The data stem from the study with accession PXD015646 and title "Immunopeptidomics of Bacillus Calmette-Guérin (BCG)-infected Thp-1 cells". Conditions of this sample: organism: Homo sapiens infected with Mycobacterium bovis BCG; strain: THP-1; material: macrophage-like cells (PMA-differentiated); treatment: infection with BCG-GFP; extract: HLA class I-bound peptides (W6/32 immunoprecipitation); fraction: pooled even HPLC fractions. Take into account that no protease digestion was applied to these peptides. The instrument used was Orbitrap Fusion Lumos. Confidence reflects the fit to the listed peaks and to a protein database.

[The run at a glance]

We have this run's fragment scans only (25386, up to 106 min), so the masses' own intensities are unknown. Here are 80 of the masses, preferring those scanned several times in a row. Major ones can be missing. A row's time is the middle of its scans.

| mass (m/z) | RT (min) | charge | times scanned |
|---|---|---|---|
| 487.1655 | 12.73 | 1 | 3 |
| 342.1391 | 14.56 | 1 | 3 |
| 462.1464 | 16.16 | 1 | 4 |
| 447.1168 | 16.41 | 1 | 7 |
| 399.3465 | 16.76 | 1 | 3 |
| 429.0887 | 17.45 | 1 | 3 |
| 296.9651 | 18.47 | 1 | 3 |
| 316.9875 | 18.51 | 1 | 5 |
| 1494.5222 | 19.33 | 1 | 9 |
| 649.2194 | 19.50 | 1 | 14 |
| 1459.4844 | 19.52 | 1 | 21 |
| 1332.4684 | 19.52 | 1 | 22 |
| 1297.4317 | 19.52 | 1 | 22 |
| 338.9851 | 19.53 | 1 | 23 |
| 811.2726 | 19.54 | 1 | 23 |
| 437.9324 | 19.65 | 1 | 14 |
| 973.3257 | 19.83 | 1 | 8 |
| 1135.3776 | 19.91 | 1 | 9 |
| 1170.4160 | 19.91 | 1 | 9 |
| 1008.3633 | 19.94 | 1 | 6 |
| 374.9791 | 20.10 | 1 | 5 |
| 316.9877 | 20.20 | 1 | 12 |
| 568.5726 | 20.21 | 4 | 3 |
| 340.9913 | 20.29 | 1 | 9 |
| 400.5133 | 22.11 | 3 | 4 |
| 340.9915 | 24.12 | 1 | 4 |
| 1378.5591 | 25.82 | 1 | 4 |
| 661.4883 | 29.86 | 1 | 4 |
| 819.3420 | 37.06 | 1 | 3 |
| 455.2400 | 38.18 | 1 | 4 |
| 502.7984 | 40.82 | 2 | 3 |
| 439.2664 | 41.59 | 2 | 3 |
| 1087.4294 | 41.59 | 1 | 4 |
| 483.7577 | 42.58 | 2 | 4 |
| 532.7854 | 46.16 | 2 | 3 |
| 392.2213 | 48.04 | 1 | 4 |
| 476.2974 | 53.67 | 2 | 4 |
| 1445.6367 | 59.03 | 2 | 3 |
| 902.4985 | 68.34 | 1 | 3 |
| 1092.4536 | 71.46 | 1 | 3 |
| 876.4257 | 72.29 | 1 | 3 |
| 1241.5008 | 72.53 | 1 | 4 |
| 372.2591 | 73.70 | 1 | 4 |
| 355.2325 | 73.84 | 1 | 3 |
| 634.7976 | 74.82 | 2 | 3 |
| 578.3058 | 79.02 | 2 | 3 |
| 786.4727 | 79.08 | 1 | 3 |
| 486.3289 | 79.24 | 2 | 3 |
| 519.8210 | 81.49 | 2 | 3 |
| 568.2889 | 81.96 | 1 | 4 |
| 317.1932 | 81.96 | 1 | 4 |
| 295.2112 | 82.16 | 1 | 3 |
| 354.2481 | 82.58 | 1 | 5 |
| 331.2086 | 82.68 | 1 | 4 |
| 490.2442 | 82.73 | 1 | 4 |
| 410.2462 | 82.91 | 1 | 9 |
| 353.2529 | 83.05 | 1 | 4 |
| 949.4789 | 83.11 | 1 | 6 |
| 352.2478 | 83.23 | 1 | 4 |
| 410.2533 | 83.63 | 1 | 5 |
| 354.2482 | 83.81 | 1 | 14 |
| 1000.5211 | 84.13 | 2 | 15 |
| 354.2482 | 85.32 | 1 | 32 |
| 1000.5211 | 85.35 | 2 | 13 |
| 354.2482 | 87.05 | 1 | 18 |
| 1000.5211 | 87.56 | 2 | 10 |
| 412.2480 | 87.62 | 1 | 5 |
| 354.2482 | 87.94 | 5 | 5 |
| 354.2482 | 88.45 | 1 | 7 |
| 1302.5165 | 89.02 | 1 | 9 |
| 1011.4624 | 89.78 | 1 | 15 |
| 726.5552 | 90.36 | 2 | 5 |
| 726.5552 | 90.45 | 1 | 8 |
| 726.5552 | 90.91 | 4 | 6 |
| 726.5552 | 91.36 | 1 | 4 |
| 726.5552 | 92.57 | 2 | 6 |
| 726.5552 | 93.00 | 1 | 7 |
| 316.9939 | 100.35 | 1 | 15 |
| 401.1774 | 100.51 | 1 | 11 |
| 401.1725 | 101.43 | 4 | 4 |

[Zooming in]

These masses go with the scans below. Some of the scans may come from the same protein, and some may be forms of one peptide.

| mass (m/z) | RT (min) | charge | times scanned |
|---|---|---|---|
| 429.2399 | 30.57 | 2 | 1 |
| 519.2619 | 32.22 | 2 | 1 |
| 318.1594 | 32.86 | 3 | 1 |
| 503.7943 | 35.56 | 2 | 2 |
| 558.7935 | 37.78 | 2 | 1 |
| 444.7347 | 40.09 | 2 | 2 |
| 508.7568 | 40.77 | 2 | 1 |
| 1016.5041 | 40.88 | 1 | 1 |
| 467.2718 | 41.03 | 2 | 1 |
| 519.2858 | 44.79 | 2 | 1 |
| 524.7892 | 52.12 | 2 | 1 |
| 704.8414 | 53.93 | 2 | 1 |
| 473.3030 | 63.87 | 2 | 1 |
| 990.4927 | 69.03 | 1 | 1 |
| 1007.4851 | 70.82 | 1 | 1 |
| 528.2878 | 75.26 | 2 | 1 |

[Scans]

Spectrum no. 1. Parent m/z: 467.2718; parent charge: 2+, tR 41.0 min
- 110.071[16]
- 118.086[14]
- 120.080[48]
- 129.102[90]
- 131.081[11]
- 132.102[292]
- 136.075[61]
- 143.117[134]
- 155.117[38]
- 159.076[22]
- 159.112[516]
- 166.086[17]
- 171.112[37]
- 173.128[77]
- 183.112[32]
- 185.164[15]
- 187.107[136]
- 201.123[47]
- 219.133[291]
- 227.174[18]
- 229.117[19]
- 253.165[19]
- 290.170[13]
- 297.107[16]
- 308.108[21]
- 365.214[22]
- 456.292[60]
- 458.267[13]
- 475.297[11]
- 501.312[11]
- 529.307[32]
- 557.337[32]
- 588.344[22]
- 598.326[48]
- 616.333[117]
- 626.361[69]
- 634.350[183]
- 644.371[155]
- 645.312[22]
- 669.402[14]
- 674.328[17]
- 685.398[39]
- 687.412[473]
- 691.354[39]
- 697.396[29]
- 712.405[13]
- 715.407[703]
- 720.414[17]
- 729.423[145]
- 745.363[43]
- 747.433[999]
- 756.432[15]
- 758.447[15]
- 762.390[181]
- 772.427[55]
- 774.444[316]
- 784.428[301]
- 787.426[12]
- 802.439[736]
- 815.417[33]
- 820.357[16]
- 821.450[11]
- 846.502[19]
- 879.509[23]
Explained peaks:
| m/z | ion |
|---|---|
| 132.102 | y1 +L |
| 219.133 | y2 +S |
| 290.170 | y3 +A |
| 634.350 | y6 +RTS |
| 747.433 | y7 +I |
| 846.502 | y8 +V |
| 187.107 | b2 +SV |
| 456.292 | b4 +IR |
| 557.337 | b5 +T |
| 644.371 | b6 +S |
| 715.407 | b7 +A |
| 802.439 | b8 +S |
| 201.123 | y2-H2O |
| 616.333 | y6-H2O |
| 729.423 | y7-H2O |
| 365.214 | y7-H2O++ |
| 626.361 | b6-H2O |
| 697.396 | b7-H2O |
| 784.428 | b8-H2O |
| 159.112 | a2 |
| 687.412 | a7 |
| 774.444 | a8 |
| 458.267 | p-H2O++ |
| 131.081 | int. SA-CO |
| 159.076 | int. SA |
What it could be: {"SVIRTSASL": "confident"}
Protein: Proline-rich protein 12 (PRR12, Q9ULL5, Homo sapiens)

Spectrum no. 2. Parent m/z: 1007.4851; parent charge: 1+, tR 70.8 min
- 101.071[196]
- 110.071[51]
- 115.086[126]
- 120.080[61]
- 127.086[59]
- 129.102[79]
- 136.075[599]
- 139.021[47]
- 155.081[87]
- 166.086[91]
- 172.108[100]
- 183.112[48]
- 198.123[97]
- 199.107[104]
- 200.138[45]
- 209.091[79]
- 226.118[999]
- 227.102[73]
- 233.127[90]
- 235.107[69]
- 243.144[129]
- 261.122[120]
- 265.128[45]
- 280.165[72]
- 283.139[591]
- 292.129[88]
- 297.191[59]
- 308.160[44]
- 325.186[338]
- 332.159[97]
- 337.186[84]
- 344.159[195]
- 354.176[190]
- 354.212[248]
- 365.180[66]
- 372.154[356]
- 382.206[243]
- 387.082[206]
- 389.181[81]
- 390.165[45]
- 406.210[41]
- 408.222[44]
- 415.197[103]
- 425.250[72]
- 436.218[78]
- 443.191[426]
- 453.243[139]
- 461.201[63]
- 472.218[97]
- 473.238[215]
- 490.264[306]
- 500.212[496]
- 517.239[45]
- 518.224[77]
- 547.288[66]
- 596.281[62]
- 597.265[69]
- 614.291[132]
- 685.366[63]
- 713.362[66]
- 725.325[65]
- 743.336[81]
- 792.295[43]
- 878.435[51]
Explained peaks:
| m/z | ion |
|---|---|
| 166.086 | y1 +F |
| 490.264 | y4 +PQV |
| 547.288 | y5 +G |
| 878.435 | y8 +PYA |
| 227.102 | b2 +EP |
| 390.165 | b3 +Y |
| 461.201 | b4 +A |
| 518.224 | b5 +G |
| 743.336 | b7 +PQ |
| 473.238 | y4-NH3 |
| 443.191 | b4-H2O |
| 500.212 | b5-H2O |
| 597.265 | b6-H2O |
| 725.325 | b7-H2O |
| 199.107 | a2 |
| 226.118 | int. AGP |
| 283.139 | int. GPQ |
| 292.129 | int. YAG |
| 325.186 | int. PQV |
| 332.159 | int. PYA |
| 354.176 | int. AGPQ |
| 382.206 | int. GPQV |
| 389.181 | int. PYAG |
| 614.291 | int. PYAGPQ |
| 101.071 | imm Q |
| 120.080 | imm F |
| 136.075 | imm Y |
What it could be: {"EPYAGPQVF": "confident"}
Protein: Sialic acid-binding Ig-like lectin 15 (SIGLEC15, Q6ZMC9, Homo sapiens)

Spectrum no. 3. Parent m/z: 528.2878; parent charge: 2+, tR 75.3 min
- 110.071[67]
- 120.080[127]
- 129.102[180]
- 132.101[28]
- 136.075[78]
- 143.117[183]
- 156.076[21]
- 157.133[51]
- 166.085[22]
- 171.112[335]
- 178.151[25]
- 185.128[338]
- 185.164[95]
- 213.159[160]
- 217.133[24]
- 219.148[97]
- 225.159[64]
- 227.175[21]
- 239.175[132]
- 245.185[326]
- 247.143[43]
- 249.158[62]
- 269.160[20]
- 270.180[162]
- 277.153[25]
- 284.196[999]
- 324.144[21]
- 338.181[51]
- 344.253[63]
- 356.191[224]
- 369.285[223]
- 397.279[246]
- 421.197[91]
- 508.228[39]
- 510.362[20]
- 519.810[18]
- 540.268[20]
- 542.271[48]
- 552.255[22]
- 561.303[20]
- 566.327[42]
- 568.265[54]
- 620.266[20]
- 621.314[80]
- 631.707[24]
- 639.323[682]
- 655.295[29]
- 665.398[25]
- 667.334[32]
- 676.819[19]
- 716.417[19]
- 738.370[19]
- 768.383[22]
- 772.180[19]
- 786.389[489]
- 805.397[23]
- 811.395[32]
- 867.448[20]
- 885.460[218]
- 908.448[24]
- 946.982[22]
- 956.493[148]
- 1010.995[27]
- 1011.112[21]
Explained peaks:
| m/z | ion |
|---|---|
| 132.101 | y1 +L |
| 356.191 | y3 +HS |
| 542.271 | y4 +W |
| 639.323 | y5 +P |
| 786.389 | y6 +F |
| 885.460 | y7 +V |
| 956.493 | y8 +A |
| 171.112 | b2 +VA |
| 270.180 | b3 +V |
| 338.181 | y3-H2O |
| 621.314 | y5-H2O |
| 768.383 | y6-H2O |
| 867.448 | y7-H2O |
| 143.117 | a2 |
| 219.148 | int. VF-CO |
| 247.143 | int. VF |
| 324.144 | int. WH |
| 421.197 | int. PWH |
| 508.228 | int. PWHS |
| 568.265 | int. FPWH |
| 110.071 | imm H |
| 120.080 | imm F |
What it could be: {"VAVFPWHSL": "confident"}
Protein: Protein capicua homolog (CIC, Q96RK0, Homo sapiens)

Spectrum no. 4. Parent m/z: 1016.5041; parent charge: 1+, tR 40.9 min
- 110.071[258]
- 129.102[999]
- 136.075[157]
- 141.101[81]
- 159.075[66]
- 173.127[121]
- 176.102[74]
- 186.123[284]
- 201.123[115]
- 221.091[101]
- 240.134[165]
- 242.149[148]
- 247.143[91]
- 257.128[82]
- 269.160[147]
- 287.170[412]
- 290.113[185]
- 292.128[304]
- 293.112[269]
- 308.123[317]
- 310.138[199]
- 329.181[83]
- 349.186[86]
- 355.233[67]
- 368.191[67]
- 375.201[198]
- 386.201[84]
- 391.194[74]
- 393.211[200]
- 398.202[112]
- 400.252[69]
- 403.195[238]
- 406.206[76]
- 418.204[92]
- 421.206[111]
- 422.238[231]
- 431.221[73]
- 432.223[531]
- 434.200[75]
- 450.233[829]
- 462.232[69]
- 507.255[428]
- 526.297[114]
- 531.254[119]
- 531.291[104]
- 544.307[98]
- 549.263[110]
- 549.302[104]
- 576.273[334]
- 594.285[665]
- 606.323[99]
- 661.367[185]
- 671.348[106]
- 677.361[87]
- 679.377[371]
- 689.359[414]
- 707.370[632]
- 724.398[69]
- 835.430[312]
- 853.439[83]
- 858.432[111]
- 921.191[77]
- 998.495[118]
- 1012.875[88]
Explained peaks:
| m/z | ion |
|---|---|
| 310.138 | y2 +QY |
| 858.432 | y7 |
| 159.075 | b2 +TG |
| 287.170 | b3 +K |
| 450.233 | b4 +Y |
| 507.255 | b5 +G |
| 594.285 | b6 +S |
| 707.370 | b7 +I |
| 835.430 | b8 +Q |
| 292.128 | y2-H2O |
| 549.263 | y5-H2O |
| 432.223 | b4-H2O |
| 576.273 | b6-H2O |
| 689.359 | b7-H2O |
| 422.238 | a4 |
| 679.377 | a7 |
| 998.495 | p-H2O |
| 173.127 | int. SI-CO |
| 186.123 | int. GK |
| 201.123 | int. SI |
| 221.091 | int. YG |
| 242.149 | int. IQ |
| 290.113 | int. YGS-H2O |
| 308.123 | int. YGS |
| 329.181 | int. SIQ |
| 349.186 | int. GKY |
| 386.201 | int. GSIQ |
| 406.206 | int. GKYG |
| 421.206 | int. YGSI |
| 136.075 | imm Y |
What it could be: {"TGKYGSIQY": "confident"}
Protein: Arrestin domain-containing protein 4 (ARRDC4, Q8NCT1, Homo sapiens)

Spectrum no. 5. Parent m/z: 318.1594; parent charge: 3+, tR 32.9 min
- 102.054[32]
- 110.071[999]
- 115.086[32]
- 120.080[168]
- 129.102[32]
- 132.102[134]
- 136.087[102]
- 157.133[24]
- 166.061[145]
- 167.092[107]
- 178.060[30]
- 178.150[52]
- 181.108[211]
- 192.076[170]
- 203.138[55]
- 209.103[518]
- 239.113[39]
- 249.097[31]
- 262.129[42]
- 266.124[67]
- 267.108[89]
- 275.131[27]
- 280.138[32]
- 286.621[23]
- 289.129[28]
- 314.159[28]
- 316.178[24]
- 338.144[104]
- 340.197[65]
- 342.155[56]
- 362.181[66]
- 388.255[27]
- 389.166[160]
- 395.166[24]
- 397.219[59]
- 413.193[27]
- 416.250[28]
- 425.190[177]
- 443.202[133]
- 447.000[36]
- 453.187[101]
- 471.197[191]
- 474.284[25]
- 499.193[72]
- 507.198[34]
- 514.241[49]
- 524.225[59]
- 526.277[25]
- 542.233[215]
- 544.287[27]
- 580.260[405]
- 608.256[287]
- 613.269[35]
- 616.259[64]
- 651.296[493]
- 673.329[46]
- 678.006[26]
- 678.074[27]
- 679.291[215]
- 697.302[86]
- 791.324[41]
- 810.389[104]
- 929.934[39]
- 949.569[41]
Explained peaks:
| m/z | ion |
|---|---|
| 132.102 | y1 +L |
| 203.138 | y2 +A |
| 340.197 | y3 +H |
| 397.219 | y4 +G |
| 544.287 | y5 +F |
| 673.329 | y6 +E |
| 810.389 | y7 +H |
| 280.138 | b3 +AAH |
| 613.269 | b6 +EFG |
| 262.129 | b3-H2O |
| 115.086 | a2 |
| 266.124 | int. GHA |
| 338.144 | int. AHE |
| 342.155 | int. FGH |
| 413.193 | int. FGHA |
| 471.197 | int. HEFG |
| 102.054 | imm E |
| 110.071 | imm H |
| 120.080 | imm F |
What it could be: {"AAHEFGHAL": "confident"}
Protein: Matrix metalloproteinase-9 (MMP9, P14780, Homo sapiens) (or a close relative)

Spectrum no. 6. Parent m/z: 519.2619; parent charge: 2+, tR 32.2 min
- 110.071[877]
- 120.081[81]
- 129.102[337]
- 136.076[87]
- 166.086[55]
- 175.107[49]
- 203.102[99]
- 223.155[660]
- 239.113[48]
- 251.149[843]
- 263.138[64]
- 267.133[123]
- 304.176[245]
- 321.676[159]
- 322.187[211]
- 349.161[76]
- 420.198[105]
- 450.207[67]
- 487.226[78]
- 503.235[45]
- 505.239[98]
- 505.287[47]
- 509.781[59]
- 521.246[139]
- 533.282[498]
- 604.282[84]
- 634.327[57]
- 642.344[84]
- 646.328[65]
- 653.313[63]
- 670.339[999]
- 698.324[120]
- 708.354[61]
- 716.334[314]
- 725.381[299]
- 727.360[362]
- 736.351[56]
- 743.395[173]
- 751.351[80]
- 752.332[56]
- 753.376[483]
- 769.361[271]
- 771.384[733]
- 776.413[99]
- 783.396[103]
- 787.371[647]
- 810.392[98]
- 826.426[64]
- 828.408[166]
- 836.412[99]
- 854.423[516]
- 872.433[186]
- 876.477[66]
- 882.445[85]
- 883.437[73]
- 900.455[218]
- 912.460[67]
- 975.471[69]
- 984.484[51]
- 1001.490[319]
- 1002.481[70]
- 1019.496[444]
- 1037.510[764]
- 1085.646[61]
Explained peaks:
| m/z | ion |
|---|---|
| 166.086 | y1 +F |
| 267.133 | y2 +T |
| 505.239 | y4 +HT |
| 716.334 | y6 +PN |
| 787.371 | y7 +A |
| 900.455 | y8 +L |
| 251.149 | b2 +HL |
| 322.187 | b3 +A |
| 533.282 | b5 +PN |
| 670.339 | b6 +H |
| 771.384 | b7 +T |
| 872.433 | b8 +T |
| 487.226 | y4-H2O |
| 698.324 | y6-H2O |
| 769.361 | y7-H2O |
| 882.445 | y8-H2O |
| 883.437 | y8-NH3 |
| 304.176 | b3-H2O |
| 653.313 | b6-NH3 |
| 753.376 | b7-H2O |
| 854.423 | b8-H2O |
| 223.155 | a2 |
| 505.287 | a5 |
| 642.344 | a6 |
| 743.395 | a7 |
| 1037.510 | p |
| 175.107 | int. TT-CO |
| 203.102 | int. TT |
| 239.113 | int. HT |
| 349.161 | int. PNH |
| 420.198 | int. APNH |
| 450.207 | int. PNHT |
| 110.071 | imm H |
| 120.081 | imm F |
What it could be: {"HLAPNHTTF": "confident"}
Protein: Selenocysteine insertion sequence-binding protein 2 (SECISBP2, Q96T21, Homo sapiens)

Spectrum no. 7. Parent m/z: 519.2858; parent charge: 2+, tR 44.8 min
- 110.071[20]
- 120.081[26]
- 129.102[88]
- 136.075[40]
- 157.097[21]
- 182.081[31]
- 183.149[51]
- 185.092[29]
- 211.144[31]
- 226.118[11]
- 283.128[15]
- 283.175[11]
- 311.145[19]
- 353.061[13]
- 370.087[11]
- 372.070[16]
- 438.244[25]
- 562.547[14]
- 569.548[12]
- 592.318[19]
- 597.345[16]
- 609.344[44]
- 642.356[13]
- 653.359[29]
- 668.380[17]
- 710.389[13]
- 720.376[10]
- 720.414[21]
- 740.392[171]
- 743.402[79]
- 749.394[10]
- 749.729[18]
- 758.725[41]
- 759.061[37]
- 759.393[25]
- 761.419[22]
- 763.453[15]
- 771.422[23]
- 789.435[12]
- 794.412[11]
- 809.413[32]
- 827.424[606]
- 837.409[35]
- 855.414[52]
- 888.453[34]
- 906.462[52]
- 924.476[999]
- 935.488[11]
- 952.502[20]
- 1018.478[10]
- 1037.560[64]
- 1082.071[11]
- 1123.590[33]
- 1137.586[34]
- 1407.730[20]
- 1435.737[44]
Explained peaks:
| m/z | ion |
|---|---|
| 182.081 | y1 +Y |
| 283.128 | y2 +T |
| 653.359 | y5 +TRI |
| 740.392 | y6 +S |
| 827.424 | y7 +S |
| 924.476 | y8 +P |
| 211.144 | b2 +LP |
| 642.356 | b6 |
| 809.413 | y7-H2O |
| 906.462 | y8-H2O |
| 183.149 | a2 |
| 1037.560 | p |
| 157.097 | int. PS-CO |
| 185.092 | int. PS |
| 136.075 | imm Y |
What it could be: {"LPSSTRITY": "confident"}
Protein: Protein capicua homolog (CIC, Q96RK0, Homo sapiens)

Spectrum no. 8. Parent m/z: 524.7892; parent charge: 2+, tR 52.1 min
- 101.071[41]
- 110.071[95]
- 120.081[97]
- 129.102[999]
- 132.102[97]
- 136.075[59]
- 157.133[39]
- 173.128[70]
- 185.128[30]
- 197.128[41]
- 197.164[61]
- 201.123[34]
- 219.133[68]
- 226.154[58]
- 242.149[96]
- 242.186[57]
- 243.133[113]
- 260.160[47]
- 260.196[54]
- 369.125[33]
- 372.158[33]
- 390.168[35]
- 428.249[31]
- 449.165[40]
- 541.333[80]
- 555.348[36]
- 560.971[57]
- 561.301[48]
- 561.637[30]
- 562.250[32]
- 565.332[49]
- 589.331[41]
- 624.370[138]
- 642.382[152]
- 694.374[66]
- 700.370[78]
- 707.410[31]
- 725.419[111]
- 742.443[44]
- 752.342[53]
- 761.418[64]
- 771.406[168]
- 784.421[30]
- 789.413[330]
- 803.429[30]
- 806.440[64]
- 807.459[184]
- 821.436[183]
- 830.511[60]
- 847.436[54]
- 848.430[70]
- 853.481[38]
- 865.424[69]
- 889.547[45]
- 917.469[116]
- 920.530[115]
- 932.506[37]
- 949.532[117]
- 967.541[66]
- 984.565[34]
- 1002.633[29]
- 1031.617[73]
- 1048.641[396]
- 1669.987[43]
Explained peaks:
| m/z | ion |
|---|---|
| 132.102 | y1 +L |
| 260.160 | y2 +Q |
| 242.186 | b2 +KL |
| 428.249 | b4 +GE |
| 541.333 | b5 +L |
| 642.382 | b6 +T |
| 789.413 | b7 +M[Oxidation] |
| 917.469 | b8 +Q |
| 242.149 | y2-H2O |
| 243.133 | y2-NH3 |
| 390.168 | y3-NH3 |
| 624.370 | b6-H2O |
| 725.419 | b7-CH4SO |
| 771.406 | b7-H2O |
| 853.481 | b8-CH4SO |
| 761.418 | a7 |
| 101.071 | imm Q |
What it could be: {"KLGELTM[Oxidation]QL": "confident"}
Protein: BPTF-associated chromatin complex component 1 (BACC1, Q8IXM2, Homo sapiens)
Likely also present: KLLEKAFSI [z=2] - y2 219.133, y5 565.332, y6 694.374, y7 807.459, b7 830.511

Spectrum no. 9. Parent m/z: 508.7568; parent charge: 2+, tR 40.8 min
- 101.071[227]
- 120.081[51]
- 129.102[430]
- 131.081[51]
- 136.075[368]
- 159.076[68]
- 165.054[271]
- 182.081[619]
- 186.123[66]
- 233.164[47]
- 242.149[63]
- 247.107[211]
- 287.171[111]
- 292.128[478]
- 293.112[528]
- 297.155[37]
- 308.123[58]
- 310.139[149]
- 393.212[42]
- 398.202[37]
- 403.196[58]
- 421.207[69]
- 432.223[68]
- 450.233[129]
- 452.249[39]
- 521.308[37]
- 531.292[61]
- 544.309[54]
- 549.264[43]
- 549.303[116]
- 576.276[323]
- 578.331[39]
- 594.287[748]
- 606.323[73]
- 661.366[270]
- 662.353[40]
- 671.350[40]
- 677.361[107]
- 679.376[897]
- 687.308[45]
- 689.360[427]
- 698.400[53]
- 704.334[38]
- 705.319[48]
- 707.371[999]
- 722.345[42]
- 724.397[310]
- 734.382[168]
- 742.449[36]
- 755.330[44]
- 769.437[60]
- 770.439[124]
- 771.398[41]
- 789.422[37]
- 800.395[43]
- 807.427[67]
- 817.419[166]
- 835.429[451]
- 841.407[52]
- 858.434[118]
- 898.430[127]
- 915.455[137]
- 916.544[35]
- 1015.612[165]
The same neutral mass as scan 4, in a different charge state and at about the same time. The peaks in common include that scan's b2, b3, b4, b6, b7, b8, y2 and y7.
Explained peaks:
| m/z | ion |
|---|---|
| 182.081 | y1 +Y |
| 310.139 | y2 +Q |
| 858.434 | y7 |
| 915.455 | y8 +G |
| 159.076 | b2 +TG |
| 287.171 | b3 +K |
| 450.233 | b4 +Y |
| 594.287 | b6 +GS |
| 707.371 | b7 +I |
| 835.429 | b8 +Q |
| 292.128 | y2-H2O |
| 293.112 | y2-NH3 |
| 549.264 | y5-H2O |
| 841.407 | y7-NH3 |
| 421.207 | y7-NH3++ |
| 898.430 | y8-NH3 |
| 432.223 | b4-H2O |
| 576.276 | b6-H2O |
| 689.360 | b7-H2O |
| 817.419 | b8-H2O |
| 131.081 | a2 |
| 679.376 | a7 |
| 186.123 | int. GK |
| 242.149 | int. IQ |
| 308.123 | int. YGS |
| 101.071 | imm Q |
| 136.075 | imm Y |
What it could be: {"TGKYGSIQY": "confident"}
Protein: Arrestin domain-containing protein 4 (ARRDC4, Q8NCT1, Homo sapiens)

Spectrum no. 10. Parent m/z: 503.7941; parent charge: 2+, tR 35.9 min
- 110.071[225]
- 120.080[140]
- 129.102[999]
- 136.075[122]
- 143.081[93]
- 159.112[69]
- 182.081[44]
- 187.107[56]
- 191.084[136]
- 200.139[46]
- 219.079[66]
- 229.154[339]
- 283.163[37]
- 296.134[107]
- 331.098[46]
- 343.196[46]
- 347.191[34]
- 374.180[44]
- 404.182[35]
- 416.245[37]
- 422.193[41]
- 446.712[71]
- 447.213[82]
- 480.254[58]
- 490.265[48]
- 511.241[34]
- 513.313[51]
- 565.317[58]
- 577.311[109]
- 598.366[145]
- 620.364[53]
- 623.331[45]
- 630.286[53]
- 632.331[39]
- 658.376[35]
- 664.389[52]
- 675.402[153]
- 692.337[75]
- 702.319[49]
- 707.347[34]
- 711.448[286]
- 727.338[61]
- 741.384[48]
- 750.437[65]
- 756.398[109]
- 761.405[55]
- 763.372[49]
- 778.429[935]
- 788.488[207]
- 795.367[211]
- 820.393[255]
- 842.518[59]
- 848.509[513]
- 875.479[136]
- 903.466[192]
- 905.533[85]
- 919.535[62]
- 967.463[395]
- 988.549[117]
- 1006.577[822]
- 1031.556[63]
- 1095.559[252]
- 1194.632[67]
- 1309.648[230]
Explained peaks:
| m/z | ion |
|---|---|
| 229.154 | y2 +PL |
| 343.196 | y3 +N |
| 598.366 | y5 +RV |
| 711.448 | y6 +I |
| 848.509 | y7 +H |
| 905.533 | y8 +G |
| 296.134 | b3 +TGH |
| 565.317 | b5 +IR |
| 283.163 | b5++ |
| 664.389 | b6 +V |
| 778.429 | b7 +N |
| 875.479 | b8 +P |
| 416.245 | y7-NH3++ |
| 761.405 | b7-NH3 |
| 750.437 | a7 |
| 1006.577 | p |
| 110.071 | imm H |
What it could be: {"TGHIRVNPL": "confident"}
Protein: FERM domain-containing protein 3 (FRMD3, A2A2Y4, Homo sapiens)

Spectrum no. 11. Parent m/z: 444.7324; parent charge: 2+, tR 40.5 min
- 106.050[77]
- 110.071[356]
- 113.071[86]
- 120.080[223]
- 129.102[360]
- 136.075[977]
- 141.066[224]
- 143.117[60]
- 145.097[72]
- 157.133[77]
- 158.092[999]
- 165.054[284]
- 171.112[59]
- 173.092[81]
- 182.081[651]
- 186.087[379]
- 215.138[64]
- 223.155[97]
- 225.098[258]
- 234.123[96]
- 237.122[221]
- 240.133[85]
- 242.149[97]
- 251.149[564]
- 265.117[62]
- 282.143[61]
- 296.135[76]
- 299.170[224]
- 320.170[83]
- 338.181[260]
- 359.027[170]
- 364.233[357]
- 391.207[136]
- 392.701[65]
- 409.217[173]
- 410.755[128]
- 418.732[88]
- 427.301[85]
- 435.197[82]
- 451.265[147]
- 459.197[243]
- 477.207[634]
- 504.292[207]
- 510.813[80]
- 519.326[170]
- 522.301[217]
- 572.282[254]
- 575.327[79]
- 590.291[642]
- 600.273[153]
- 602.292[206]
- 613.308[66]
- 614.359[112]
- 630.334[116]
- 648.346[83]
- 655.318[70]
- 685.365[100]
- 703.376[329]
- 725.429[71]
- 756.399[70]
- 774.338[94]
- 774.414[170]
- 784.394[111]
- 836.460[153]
Explained peaks:
| m/z | ion |
|---|---|
| 182.081 | y1 +Y |
| 477.207 | y4 +HSA |
| 590.291 | y5 +L |
| 703.376 | y6 +I |
| 774.414 | y7 +A |
| 186.087 | b2 +NA |
| 299.170 | b3 +I |
| 459.197 | y4-H2O |
| 572.282 | y5-H2O |
| 685.365 | y6-H2O |
| 756.399 | y7-H2O |
| 282.143 | b3-NH3 |
| 158.092 | a2 |
| 223.155 | int. LH-CO |
| 225.098 | int. HS |
| 251.149 | int. LH |
| 296.135 | int. HSA |
| 320.170 | int. LHS-H2O |
| 338.181 | int. LHS |
| 364.233 | int. ILH |
| 409.217 | int. LHSA |
| 451.265 | int. ILHS |
| 110.071 | imm H |
| 136.075 | imm Y |
What it could be: {"NAILHSAY": "confident"}
Protein: Nucleolar protein 11 (NOL11, Q9H8H0, Homo sapiens)

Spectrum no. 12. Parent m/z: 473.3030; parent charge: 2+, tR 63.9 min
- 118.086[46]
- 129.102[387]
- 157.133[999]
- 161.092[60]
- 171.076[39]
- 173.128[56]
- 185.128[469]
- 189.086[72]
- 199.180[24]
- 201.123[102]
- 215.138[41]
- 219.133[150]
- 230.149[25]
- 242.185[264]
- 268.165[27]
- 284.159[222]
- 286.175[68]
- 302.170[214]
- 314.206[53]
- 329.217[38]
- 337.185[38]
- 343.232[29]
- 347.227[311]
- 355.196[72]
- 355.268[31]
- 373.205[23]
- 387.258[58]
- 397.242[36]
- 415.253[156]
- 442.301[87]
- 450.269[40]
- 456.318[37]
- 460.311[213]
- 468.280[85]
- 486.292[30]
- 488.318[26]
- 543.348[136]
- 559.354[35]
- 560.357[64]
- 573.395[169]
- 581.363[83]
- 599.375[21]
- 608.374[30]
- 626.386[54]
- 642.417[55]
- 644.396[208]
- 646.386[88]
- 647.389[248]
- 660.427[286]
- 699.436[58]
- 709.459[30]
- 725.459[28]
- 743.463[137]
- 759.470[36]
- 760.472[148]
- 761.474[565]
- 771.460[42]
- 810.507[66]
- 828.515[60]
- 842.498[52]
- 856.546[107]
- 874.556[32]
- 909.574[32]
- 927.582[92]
Explained peaks:
| m/z | ion |
|---|---|
| 118.086 | y1 +V |
| 219.133 | y2 +T |
| 347.227 | y3 +K |
| 460.311 | y4 +L |
| 573.395 | y5 +L |
| 660.427 | y6 +S |
| 761.474 | y7 +T |
| 874.556 | y8 +L |
| 185.128 | b2 +AL |
| 286.175 | b3 +T |
| 373.205 | b4 +S |
| 486.292 | b5 +L |
| 599.375 | b6 +L |
| 828.515 | b8 +KT |
| 201.123 | y2-H2O |
| 329.217 | y3-H2O |
| 442.301 | y4-H2O |
| 642.417 | y6-H2O |
| 743.463 | y7-H2O |
| 856.546 | y8-H2O |
| 268.165 | b3-H2O |
| 355.196 | b4-H2O |
| 468.280 | b5-H2O |
| 581.363 | b6-H2O |
| 709.459 | b7-H2O |
| 810.507 | b8-H2O |
| 157.133 | a2 |
| 161.092 | int. TS-CO |
| 171.076 | int. TS-H2O |
| 189.086 | int. TS |
| 215.138 | int. LT |
| 230.149 | int. KT |
| 242.185 | int. LK |
| 284.159 | int. LTS-H2O |
| 302.170 | int. LTS |
| 314.206 | int. SLL |
| 343.232 | int. LKT |
| 355.268 | int. LLK |
| 415.253 | int. LTSL |
| 456.318 | int. LLKT |
What it could be: {"ALTSLLKTV": "confident"}
Protein: AP-1 complex subunit gamma-1 (AP1G1, O43747, Homo sapiens)
Likely also present: ALLSAVTRL [z=2] - y4 488.318, y5 559.354, y6 646.386, y7 759.470

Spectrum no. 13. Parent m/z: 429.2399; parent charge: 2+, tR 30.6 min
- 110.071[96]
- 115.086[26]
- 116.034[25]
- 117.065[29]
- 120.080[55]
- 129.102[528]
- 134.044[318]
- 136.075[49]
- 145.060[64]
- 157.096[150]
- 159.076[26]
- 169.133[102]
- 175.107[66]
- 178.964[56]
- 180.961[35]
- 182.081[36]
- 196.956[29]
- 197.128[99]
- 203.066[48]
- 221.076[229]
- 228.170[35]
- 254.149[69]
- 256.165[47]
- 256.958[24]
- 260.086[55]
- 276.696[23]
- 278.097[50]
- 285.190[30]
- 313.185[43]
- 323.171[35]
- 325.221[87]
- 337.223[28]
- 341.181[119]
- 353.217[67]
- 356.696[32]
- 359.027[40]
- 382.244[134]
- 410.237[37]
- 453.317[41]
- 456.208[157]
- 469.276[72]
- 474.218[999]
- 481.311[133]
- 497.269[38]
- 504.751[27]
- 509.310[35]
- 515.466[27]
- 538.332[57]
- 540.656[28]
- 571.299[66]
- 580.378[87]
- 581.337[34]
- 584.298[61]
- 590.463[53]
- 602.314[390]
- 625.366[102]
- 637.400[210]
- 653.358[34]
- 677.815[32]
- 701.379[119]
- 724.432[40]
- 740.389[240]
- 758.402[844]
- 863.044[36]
Explained peaks:
| m/z | ion |
|---|---|
| 134.044 | y1 +D |
| 221.076 | y2 +S |
| 278.097 | y3 +G |
| 474.218 | y5 +PV |
| 602.314 | y6 +K |
| 701.379 | y7 +V |
| 758.402 | y8 +G |
| 157.096 | b2 +VG |
| 256.165 | b3 +V |
| 481.311 | b5 +KP |
| 580.378 | b6 +V |
| 637.400 | b7 +G |
| 724.432 | b8 +S |
| 116.034 | y1-H2O |
| 203.066 | y2-H2O |
| 260.086 | y3-H2O |
| 456.208 | y5-H2O |
| 584.298 | y6-H2O |
| 740.389 | y8-H2O |
| 129.102 | a2 |
| 228.170 | a3 |
| 453.317 | a5 |
| 117.065 | int. GS-CO |
| 145.060 | int. GS |
| 169.133 | int. PV-CO |
| 197.128 | int. PV |
| 254.149 | int. PVG |
| 285.190 | int. GVK |
| 325.221 | int. VKP |
| 341.181 | int. PVGS |
| 382.244 | int. GVKP |
What it could be: {"VGVKPVGSD": "confident"}
Protein: Thioredoxin-like protein 1 (TXNL1, O43396, Homo sapiens)

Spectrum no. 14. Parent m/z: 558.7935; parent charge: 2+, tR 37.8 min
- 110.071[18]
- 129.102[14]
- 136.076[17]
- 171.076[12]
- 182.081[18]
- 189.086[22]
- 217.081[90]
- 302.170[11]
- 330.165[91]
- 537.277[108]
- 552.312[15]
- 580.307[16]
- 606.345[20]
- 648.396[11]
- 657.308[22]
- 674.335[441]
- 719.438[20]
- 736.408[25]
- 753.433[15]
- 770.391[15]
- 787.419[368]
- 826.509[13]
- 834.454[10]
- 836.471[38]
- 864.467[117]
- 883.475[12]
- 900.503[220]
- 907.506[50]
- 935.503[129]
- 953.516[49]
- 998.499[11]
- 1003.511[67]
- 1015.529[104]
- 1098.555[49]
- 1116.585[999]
Explained peaks:
| m/z | ion |
|---|---|
| 182.081 | y1 +Y |
| 537.277 | y4 +RQA |
| 674.335 | y5 +H |
| 787.419 | y6 +L |
| 900.503 | y7 +I |
| 1015.529 | y8 +D |
| 217.081 | b2 +TD |
| 330.165 | b3 +I |
| 580.307 | b5 +LH |
| 736.408 | b6 +R |
| 864.467 | b7 +Q |
| 935.503 | b8 +A |
| 657.308 | y5-NH3 |
| 770.391 | y6-NH3 |
| 883.475 | y7-NH3 |
| 998.499 | y8-NH3 |
| 189.086 | a2 |
| 302.170 | a3 |
| 552.312 | a5 |
| 836.471 | a7 |
| 907.506 | a8 |
| 110.071 | imm H |
| 136.076 | imm Y |
What it could be: {"TDILHRQAY": "confident"}
Protein: Proline-rich protein 12 (PRR12, Q9ULL5, Homo sapiens)

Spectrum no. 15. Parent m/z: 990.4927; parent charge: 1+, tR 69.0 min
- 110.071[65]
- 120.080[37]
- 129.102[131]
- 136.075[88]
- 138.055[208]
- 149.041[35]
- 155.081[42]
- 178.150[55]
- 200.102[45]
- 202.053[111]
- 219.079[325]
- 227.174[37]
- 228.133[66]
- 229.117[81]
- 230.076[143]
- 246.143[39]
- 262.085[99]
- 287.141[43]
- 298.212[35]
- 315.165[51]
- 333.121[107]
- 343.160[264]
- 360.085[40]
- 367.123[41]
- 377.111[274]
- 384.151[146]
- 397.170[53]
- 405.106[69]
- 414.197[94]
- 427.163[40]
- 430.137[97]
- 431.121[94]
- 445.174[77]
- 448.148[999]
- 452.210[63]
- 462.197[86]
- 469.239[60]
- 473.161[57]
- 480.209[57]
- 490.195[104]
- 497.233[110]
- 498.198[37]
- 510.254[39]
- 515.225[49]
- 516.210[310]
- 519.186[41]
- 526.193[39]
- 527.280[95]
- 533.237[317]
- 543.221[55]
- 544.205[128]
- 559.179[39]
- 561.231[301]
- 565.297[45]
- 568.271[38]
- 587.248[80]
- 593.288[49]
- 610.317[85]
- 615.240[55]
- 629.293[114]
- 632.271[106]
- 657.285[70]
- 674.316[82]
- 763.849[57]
Explained peaks:
| m/z | ion |
|---|---|
| 246.143 | y2 +QV |
| 219.079 | b2 +AM[Oxidation] |
| 333.121 | b3 +N |
| 448.148 | b4 +D |
| 561.231 | b5 +I |
| 674.316 | b6 +L |
| 228.133 | y2-H2O |
| 155.081 | b2-CH4SO |
| 384.151 | b4-CH4SO |
| 430.137 | b4-H2O |
| 431.121 | b4-NH3 |
| 497.233 | b5-CH4SO |
| 543.221 | b5-H2O |
| 544.205 | b5-NH3 |
| 610.317 | b6-CH4SO |
| 657.285 | b6-NH3 |
| 533.237 | a5 |
| 298.212 | int. ILA |
| 343.160 | int. NDI |
| 377.111 | int. M[Oxidation]ND |
| 490.195 | int. M[Oxidation]NDI |
What it could be: {"AM[Oxidation]NDILAQV": "confident"}
Protein: AP-1 complex subunit gamma-1 (AP1G1, O43747, Homo sapiens)

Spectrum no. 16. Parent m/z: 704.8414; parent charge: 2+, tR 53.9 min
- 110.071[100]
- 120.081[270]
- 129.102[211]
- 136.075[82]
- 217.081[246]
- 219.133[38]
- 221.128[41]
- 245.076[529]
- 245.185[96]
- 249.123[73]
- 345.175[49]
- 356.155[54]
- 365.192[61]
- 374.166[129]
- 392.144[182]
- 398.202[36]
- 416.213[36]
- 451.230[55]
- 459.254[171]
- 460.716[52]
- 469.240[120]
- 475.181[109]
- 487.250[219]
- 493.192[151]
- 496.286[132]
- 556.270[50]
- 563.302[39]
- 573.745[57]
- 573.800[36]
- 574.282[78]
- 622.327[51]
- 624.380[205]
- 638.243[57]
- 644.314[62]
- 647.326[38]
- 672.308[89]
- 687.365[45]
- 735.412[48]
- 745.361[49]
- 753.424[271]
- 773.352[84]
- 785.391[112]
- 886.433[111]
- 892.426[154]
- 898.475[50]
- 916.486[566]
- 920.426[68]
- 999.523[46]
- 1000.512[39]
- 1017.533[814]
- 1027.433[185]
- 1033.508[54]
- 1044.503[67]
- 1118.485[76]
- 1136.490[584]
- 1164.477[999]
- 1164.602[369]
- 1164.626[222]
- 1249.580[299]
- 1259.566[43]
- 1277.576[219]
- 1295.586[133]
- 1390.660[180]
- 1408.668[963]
Explained peaks:
| m/z | ion |
|---|---|
| 245.185 | y2 +LI |
| 496.286 | y5 +GGH |
| 624.380 | y6 +K |
| 753.424 | y7 +E |
| 916.486 | y8 +Y |
| 1017.533 | y9 +T |
| 1164.602 | y10 +F |
| 647.326 | y11++ +E |
| 245.076 | b2 +DE |
| 392.144 | b3 +F |
| 493.192 | b4 +T |
| 1027.433 | b9 |
| 1277.576 | b11 +HL |
| 735.412 | y7-H2O |
| 898.475 | y8-H2O |
| 999.523 | y9-H2O |
| 1000.512 | y9-NH3 |
| 573.800 | y10-H2O++ |
| 475.181 | b4-H2O |
| 638.243 | b5-H2O |
| 573.745 | b10-H2O++ |
| 1259.566 | b11-H2O |
| 217.081 | a2 |
| 1249.580 | a11 |
| 1408.668 | p |
| 221.128 | int. FT-CO |
| 249.123 | int. FT |
| 365.192 | int. GGHL |
| 110.071 | imm H |
| 120.081 | imm F |
| 136.075 | imm Y |
What it could be: {"DEFTYEKGGHLI": "confident"}
Protein: E3 ubiquitin-protein ligase RNF13 (RNF13, O43567, Homo sapiens)

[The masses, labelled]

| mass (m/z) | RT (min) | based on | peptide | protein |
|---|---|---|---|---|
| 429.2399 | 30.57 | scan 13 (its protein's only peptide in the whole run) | VGVKPVGSD | TXNL1 (rests on one peptide) |
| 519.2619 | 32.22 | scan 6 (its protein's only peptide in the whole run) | HLAPNHTTF | SECISBP2 (rests on one peptide) |
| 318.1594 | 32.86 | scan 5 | AAHEFGHAL | MMP9 (or a close relative) |
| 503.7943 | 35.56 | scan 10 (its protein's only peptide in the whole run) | TGHIRVNPL | FRMD3 (rests on one peptide) |
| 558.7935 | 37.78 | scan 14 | TDILHRQAY | PRR12 |
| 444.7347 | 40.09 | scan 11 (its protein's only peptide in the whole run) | NAILHSAY | NOL11 (rests on one peptide) |
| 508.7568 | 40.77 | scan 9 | TGKYGSIQY | ARRDC4 |
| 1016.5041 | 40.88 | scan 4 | TGKYGSIQY | ARRDC4 |
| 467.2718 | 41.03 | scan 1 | SVIRTSASL | PRR12 |
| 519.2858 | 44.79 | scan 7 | LPSSTRITY | CIC |
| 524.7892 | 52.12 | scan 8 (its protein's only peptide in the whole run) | KLGELTM[Oxidation]QL | BACC1 (rests on one peptide) |
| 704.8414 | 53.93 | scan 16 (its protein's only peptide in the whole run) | DEFTYEKGGHLI | RNF13 (rests on one peptide) |
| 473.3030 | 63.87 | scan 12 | ALTSLLKTV | AP1G1 |
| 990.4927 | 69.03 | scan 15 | AM[Oxidation]NDILAQV | AP1G1 |
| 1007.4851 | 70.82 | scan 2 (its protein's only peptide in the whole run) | EPYAGPQVF | SIGLEC15 (rests on one peptide) |
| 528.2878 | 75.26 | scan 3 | VAVFPWHSL | CIC |

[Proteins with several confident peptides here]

- Scans 1 and 14: 2 peptides of Proline-rich protein 12 (PRR12, Q9ULL5, Homo sapiens). These scans cover residues 42-50 and 702-710 of its 2036 residues.
- Scans 3 and 7: 2 peptides of Protein capicua homolog (CIC, Q96RK0, Homo sapiens). These scans cover residues 941-949 and 1907-1915 of its 2517 residues.
- Scans 12 and 15: 2 peptides of AP-1 complex subunit gamma-1 (AP1G1, O43747, Homo sapiens). These scans cover residues 266-274 and 328-336 of its 822 residues.